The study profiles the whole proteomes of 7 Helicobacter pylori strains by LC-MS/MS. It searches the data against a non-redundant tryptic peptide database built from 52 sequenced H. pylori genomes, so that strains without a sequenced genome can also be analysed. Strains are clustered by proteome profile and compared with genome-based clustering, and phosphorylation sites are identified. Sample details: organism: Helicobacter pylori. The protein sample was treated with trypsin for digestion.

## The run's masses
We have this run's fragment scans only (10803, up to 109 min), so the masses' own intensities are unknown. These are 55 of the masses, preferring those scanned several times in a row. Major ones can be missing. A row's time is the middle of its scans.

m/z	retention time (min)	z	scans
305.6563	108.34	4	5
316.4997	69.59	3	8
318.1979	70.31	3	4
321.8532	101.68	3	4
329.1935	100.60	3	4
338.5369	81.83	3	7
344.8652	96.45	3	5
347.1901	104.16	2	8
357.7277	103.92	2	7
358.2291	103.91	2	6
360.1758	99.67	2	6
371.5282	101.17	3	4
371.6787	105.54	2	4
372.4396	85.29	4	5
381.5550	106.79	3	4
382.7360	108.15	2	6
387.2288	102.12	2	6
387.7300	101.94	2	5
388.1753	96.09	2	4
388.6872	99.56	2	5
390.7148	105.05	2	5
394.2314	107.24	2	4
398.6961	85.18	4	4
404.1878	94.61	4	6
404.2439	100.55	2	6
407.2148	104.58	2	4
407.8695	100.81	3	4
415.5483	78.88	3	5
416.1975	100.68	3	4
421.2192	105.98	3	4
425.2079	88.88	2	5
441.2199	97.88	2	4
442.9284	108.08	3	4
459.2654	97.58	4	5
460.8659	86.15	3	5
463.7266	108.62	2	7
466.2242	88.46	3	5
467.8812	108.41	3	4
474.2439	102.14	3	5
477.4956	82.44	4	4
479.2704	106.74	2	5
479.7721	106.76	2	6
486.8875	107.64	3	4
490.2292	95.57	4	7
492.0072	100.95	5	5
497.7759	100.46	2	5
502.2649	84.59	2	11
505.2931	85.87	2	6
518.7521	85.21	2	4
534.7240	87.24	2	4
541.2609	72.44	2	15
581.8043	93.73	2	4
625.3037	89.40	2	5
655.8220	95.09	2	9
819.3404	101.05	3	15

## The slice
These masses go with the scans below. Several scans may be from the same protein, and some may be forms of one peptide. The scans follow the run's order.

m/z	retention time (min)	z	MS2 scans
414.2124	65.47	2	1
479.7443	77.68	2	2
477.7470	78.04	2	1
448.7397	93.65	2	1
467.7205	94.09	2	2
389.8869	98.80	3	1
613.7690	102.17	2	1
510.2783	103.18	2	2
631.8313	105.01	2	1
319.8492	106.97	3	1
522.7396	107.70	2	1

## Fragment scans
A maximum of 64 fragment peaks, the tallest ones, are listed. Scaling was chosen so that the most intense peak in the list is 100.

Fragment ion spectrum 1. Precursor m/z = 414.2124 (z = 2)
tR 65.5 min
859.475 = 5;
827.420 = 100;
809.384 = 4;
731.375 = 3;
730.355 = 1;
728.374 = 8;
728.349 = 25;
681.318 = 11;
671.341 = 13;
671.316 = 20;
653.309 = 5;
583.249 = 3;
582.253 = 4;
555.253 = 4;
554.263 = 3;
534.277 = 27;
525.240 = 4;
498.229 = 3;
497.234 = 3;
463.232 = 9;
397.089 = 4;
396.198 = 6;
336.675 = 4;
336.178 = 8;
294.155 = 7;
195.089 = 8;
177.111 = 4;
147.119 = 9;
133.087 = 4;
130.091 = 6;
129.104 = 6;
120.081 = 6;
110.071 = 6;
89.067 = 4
Best hit: VGHAC(+57.02)GVK
Match confidence: very high
Protein: Aconitate hydratase B (acnB, Q9ZL64)
Fragment matches:
mz,ion
463.23,y4
534.28,y5
671.34,y6
728.35,y7
294.16,b3
582.25,b6
681.32,b7
129.10,a2
827.42,precursor
110.07,immonium H

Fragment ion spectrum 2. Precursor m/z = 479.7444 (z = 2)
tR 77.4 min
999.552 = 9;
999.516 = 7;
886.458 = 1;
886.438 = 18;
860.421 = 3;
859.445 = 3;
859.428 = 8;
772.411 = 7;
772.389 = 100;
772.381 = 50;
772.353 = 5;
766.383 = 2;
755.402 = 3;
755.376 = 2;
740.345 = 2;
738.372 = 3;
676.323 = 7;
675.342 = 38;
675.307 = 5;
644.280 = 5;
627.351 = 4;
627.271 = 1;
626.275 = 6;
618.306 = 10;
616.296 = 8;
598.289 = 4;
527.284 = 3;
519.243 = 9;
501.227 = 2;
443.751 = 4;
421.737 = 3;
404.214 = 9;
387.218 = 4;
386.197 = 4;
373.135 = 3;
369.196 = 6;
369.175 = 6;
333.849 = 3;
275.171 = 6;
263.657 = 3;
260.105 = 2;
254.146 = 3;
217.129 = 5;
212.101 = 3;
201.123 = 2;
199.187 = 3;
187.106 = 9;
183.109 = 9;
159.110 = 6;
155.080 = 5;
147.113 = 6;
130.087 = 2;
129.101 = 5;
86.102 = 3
Best hit: VSPGVDEGAK
Match confidence: very high
Protein: Aconitate hydratase B (acnB, Q9ZL64)
Fragment matches:
mz,ion
147.11,y1
275.17,y3
404.21,y4
519.24,y5
618.31,y6
675.34,y7
772.38,y8
859.43,y9
187.11,b2
129.10,y1-H2O
130.09,y1-NH3
201.12,y2-NH3
386.20,y4-H2O
501.23,y5-H2O
159.11,a2
369.18,int(PGVD)
373.14,int(DEGA)

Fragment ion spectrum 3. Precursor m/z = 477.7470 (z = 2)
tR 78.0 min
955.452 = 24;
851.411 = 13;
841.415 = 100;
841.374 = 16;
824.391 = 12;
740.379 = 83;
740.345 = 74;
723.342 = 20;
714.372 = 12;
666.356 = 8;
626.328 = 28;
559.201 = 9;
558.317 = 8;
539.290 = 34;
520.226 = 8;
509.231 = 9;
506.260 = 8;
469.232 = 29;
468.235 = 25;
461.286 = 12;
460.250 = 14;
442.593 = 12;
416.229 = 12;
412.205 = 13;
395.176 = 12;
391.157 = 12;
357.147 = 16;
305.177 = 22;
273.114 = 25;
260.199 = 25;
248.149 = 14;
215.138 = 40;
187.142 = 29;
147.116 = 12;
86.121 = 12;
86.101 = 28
Best hit: ITNSAYSAK
Match confidence: high
Protein: Outer membrane protein (EGM89_03505, A0AB74KM83)
Fragment matches:
mz,ion
305.18,y3
539.29,y5
740.35,y7
841.42,y8
215.14,b2
723.34,y7-NH3
824.39,y8-NH3
412.21,y8-H2O++
187.14,a2
469.23,precursor-NH3++

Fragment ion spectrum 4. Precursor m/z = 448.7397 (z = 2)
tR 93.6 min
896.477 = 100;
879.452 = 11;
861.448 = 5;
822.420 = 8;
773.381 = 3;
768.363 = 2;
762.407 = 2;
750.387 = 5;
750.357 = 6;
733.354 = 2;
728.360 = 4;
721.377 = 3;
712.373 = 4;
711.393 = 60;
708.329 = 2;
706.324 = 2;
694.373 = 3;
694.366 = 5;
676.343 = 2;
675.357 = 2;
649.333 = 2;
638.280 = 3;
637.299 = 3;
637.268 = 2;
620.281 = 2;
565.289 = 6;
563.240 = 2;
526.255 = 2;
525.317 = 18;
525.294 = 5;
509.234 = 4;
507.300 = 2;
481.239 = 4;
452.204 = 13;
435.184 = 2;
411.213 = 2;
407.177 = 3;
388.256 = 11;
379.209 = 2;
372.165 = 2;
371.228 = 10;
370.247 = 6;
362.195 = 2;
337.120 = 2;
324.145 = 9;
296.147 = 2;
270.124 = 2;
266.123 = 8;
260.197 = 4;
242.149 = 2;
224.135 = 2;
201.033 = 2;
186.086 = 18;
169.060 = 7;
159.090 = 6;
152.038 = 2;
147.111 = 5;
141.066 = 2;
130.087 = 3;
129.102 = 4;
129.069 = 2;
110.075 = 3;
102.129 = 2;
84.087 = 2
Best hit: GQWHQLK
Match confidence: very high
Protein: cytochrome-c oxidase (ccoN, A0AAC8MZB3)
Fragment matches:
mz,ion
147.11,y1
260.20,y2
388.26,y3
525.32,y4
711.39,y5
186.09,b2
372.17,b3
509.23,b4
750.36,b6
129.10,y1-H2O
130.09,y1-NH3
370.25,y3-H2O
371.23,y3-NH3
507.30,y4-H2O
694.37,y5-NH3
822.42,y6-NH3
169.06,b2-NH3
733.35,b6-NH3
896.48,precursor
379.21,int(HQL)
452.20,int(QWH)
565.29,int(WHQL)
159.09,immonium W

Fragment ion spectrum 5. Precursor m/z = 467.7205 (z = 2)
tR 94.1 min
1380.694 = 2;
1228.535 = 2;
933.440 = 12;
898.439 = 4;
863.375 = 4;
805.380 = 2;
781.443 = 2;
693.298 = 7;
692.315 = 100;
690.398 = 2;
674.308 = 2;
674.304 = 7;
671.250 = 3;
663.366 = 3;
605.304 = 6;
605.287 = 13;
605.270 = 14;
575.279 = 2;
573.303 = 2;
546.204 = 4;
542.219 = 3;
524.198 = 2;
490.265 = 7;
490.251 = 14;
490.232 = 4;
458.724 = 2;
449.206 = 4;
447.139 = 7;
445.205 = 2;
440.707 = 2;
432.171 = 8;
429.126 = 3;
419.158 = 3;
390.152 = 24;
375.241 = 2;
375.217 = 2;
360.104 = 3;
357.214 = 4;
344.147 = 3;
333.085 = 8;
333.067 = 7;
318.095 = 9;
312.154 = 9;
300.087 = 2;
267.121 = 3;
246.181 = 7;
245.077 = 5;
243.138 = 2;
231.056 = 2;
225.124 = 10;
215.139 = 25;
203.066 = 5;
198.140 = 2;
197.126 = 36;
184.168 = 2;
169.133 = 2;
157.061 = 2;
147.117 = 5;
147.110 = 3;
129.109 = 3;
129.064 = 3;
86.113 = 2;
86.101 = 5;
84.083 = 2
Best hit: EISDDEVK
Match confidence: very high
Protein: Tryptophan--tRNA ligase (trpS, A0AAE7P6T2)
Fragment matches:
mz,ion
246.18,y2
375.22,y3
490.25,y4
605.27,y5
692.32,y6
805.38,y7
243.14,b2
357.21,y3-H2O
674.30,y6-H2O
225.12,b2-H2O
312.15,b3-H2O
542.22,b5-H2O
671.25,b6-H2O
215.14,a2
458.72,precursor-H2O++
203.07,int(SD)
245.08,int(DE)
318.10,int(SDD)
344.15,int(DEV)
360.10,int(DDE)

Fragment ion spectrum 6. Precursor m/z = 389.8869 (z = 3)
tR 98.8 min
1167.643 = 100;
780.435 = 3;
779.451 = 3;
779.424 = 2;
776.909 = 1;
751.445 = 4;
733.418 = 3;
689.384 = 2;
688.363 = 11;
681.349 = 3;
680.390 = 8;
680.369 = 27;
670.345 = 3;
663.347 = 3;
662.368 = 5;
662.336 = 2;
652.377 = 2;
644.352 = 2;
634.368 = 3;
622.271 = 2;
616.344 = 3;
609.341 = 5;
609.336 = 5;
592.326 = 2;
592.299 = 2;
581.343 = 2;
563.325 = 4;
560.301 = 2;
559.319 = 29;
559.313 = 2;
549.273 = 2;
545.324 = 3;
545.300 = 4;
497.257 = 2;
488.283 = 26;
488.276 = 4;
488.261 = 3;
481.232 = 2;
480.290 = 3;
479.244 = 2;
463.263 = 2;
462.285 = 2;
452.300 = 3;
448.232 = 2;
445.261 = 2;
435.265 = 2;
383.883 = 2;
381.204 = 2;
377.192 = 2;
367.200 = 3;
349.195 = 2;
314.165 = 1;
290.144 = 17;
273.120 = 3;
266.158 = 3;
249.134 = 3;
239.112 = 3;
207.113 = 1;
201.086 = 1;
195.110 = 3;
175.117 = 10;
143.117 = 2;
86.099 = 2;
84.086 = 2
Best hit: KHTIEAVVDR
Match confidence: very high
Protein: UvrABC system protein A (uvrA, P56474)
Fragment matches:
mz,ion
175.12,y1
290.14,y2
195.11,y3++
488.28,y4
559.32,y5
688.36,y6
266.16,b2
480.29,b4
609.34,b5
680.37,b6
779.45,b7
273.12,y2-NH3
670.35,y6-H2O
249.13,b2-NH3
349.20,b3-H2O
462.29,b4-H2O
463.26,b4-NH3
592.30,b5-NH3
662.37,b6-H2O
663.35,b6-NH3
488.26,b9-H2O++
452.30,a4
581.34,a5
652.38,a6
751.45,a7
383.88,precursor-H2O+++
1167.64,precursor
201.09,int(EA)
239.11,int(HT)
86.10,immonium L/I

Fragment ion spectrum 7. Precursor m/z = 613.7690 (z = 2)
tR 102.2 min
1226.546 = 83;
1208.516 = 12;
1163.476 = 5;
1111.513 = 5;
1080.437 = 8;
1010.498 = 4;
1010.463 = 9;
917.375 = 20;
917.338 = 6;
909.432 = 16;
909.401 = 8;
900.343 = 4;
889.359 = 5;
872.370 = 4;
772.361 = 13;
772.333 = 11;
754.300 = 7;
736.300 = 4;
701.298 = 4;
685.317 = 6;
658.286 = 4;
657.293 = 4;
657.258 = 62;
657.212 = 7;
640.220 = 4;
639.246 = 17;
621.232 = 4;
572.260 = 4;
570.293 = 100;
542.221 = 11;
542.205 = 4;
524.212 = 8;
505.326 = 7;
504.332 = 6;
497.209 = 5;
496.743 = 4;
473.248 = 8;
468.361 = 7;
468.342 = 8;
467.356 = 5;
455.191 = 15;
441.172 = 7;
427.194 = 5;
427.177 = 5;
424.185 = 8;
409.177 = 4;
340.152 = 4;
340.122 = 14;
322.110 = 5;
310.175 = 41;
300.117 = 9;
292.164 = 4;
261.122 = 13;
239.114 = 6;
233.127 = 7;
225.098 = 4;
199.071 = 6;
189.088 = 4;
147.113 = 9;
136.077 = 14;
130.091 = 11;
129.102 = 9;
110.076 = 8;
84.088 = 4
Best hit: DTTHSDPYYK
Match confidence: very high
Protein: Methyl-accepting chemotaxis protein (F7218_01955, A0A7K1NZ06)
Fragment matches:
mz,ion
147.11,y1
310.18,y2
473.25,y3
570.29,y4
685.32,y5
772.36,y6
909.40,y7
1010.46,y8
1111.51,y9
455.19,b4
542.22,b5
657.26,b6
754.30,b7
917.38,b8
1080.44,b9
129.10,y1-H2O
292.16,y2-H2O
199.07,b2-H2O
300.12,b3-H2O
524.21,b5-H2O
639.25,b6-H2O
736.30,b7-H2O
189.09,a2
427.19,a4
1226.55,precursor
225.10,int(HS)
239.11,int(TH)
261.12,int(PY)
441.17,int(THSD)
136.08,immonium Y

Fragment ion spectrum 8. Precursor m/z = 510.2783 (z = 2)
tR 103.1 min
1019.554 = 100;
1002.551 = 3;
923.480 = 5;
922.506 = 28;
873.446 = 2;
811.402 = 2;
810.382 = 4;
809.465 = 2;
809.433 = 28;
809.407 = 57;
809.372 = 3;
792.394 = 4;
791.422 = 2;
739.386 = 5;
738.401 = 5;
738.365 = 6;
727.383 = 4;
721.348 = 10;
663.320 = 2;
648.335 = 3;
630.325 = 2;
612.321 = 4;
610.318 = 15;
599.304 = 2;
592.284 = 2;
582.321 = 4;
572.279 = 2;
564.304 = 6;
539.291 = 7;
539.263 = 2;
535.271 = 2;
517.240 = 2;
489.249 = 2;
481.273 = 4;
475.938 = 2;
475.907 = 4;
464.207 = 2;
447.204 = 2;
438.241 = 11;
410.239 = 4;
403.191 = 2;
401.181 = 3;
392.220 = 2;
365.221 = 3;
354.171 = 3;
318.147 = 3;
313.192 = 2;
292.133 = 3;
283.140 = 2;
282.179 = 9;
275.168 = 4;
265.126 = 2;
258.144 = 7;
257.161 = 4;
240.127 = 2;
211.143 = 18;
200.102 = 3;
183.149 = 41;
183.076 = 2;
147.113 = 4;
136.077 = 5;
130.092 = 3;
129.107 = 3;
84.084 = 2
Best hit: PLAQATYQK
Match confidence: very high
Protein: Tryptophan--tRNA ligase (trpS, A0AAE7P6T2)
Fragment matches:
mz,ion
147.11,y1
275.17,y2
438.24,y3
539.29,y4
610.32,y5
738.37,y6
809.41,y7
922.51,y8
211.14,b2
282.18,b3
410.24,b4
481.27,b5
582.32,b6
873.45,b8
257.16,y2-H2O
258.14,y2-NH3
721.35,y6-NH3
792.39,y7-NH3
564.30,b6-H2O
727.38,b7-H2O
183.15,a2
1019.55,precursor
200.10,int(AQ)
136.08,immonium Y

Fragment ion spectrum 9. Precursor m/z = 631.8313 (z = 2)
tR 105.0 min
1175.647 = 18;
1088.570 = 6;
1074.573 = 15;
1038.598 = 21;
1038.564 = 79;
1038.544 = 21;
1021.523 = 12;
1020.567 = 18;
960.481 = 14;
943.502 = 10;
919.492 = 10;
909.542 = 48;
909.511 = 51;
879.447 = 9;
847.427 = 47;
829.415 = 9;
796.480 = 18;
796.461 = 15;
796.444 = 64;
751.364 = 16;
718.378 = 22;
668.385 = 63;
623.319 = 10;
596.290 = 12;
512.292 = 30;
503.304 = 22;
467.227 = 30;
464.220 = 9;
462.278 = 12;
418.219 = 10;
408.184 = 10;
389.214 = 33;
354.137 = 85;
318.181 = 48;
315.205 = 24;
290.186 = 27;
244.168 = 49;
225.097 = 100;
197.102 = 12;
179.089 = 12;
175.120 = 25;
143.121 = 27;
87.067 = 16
Best hit: SHELQGVSHIR
Match confidence: moderate
Alternative assignments: SHEIQGVSHIR [very low]
Protein: DUF262 domain-containing protein (F7218_07475, A0A7K1P1V9)
Fragment matches under the best match:
mz,ion
175.12,y1
512.29,y4
668.39,y6
796.44,y7
909.51,y8
1038.56,y9
1175.65,y10
225.10,b2
354.14,b3
467.23,b4
751.36,b7
1088.57,b10
1020.57,y9-H2O
1021.52,y9-NH3
197.10,a2
623.32,precursor-NH3++

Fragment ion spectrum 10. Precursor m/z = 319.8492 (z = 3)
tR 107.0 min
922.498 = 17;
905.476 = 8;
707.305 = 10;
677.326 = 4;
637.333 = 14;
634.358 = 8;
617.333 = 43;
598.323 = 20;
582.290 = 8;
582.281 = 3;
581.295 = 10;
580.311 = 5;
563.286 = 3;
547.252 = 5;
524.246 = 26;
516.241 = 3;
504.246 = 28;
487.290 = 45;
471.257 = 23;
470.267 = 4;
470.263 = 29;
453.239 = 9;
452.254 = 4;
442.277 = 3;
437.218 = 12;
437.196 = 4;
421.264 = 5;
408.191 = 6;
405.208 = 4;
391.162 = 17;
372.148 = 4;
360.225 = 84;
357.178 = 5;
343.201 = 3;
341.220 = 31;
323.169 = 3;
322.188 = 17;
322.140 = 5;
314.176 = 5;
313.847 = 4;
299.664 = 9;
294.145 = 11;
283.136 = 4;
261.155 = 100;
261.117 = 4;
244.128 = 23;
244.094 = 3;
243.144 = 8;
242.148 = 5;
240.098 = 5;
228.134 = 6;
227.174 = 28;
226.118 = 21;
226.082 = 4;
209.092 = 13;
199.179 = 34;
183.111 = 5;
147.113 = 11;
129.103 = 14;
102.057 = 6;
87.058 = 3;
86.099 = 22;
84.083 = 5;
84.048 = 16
Best hit: LLNEQVNK
Match confidence: very high
Protein: Ferritin (BB432_03025, A0A0J8H1R0)
Fragment matches:
mz,ion
147.11,y1
261.16,y2
360.23,y3
617.33,y5
227.17,b2
341.22,b3
470.26,b4
598.32,b5
129.10,y1-H2O
243.14,y2-H2O
244.13,y2-NH3
343.20,y3-NH3
471.26,y4-NH3
452.25,b4-H2O
453.24,b4-NH3
580.31,b5-H2O
581.30,b5-NH3
199.18,a2
313.85,precursor-H2O+++
314.18,precursor-NH3+++
226.08,int(NE-H2O)
228.13,int(LN)
244.09,int(NE)
357.18,int(LNE)
102.06,immonium E

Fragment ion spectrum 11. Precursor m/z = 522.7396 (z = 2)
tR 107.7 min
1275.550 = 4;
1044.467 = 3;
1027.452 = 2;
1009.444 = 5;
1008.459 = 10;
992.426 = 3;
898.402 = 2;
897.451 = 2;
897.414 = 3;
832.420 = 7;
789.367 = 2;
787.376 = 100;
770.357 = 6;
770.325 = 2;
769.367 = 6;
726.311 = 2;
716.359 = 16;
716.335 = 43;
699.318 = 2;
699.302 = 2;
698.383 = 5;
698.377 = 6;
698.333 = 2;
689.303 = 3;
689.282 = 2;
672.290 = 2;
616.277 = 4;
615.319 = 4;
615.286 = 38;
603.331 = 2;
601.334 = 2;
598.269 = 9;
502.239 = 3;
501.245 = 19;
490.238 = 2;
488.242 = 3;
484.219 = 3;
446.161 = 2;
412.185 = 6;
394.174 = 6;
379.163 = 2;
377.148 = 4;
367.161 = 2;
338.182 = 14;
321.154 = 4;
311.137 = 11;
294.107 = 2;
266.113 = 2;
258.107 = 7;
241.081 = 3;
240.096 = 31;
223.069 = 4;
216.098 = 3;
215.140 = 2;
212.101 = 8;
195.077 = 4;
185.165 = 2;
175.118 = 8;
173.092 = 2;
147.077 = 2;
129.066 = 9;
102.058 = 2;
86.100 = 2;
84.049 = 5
Best hit: EQATNYYR
Match confidence: very high
Protein: DUF4006 family protein (BB451_02590, A0AB73HK52)
Fragment matches:
mz,ion
175.12,y1
338.18,y2
501.25,y3
615.29,y4
716.34,y5
787.38,y6
258.11,b2
321.15,y2-NH3
484.22,y3-NH3
598.27,y4-NH3
698.33,y5-H2O
699.30,y5-NH3
769.37,y6-H2O
897.41,y7-H2O
898.40,y7-NH3
240.10,b2-H2O
241.08,b2-NH3
311.14,b3-H2O
412.19,b4-H2O
689.28,b6-H2O
1044.47,precursor
173.09,int(AT)
216.10,int(TN)
379.16,int(TNY)

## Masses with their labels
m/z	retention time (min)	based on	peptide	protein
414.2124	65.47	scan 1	VGHAC(+57.02)GVK	acnB
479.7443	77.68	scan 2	VSPGVDEGAK	acnB
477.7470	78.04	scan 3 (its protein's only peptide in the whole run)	ITNSAYSAK	Outer membrane protein (A0AB74KM83) (rests on one peptide)
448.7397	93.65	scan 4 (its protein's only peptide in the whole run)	GQWHQLK	ccoN (rests on one peptide)
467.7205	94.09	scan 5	EISDDEVK	trpS
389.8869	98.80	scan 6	KHTIEAVVDR	uvrA
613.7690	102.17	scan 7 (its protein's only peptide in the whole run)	DTTHSDPYYK	Methyl-accepting chemotaxis protein (A0A7K1NZ06) (rests on one peptide)
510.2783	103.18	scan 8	PLAQATYQK	trpS
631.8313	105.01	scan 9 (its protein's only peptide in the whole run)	SHELQGVSHIR (I or L uncertain)	DUF262 domain-containing protein (A0A7K1P1V9) (rests on one peptide)
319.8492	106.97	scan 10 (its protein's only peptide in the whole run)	LLNEQVNK	Ferritin (A0A0J8H1R0) (rests on one peptide)
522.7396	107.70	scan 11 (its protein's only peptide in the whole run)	EQATNYYR	DUF4006 family protein (A0AB73HK52) (rests on one peptide)

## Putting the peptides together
- Scans 1 and 2: 2 peptides of Aconitate hydratase B (acnB, Q9ZL64). These scans cover residues 55-64 and 380-387 of its 852 residues.
- Scans 5 and 8: 2 peptides of Tryptophan--tRNA ligase (trpS, A0AAE7P6T2). These scans cover residues 291-298 and 310-318 of its 326 residues.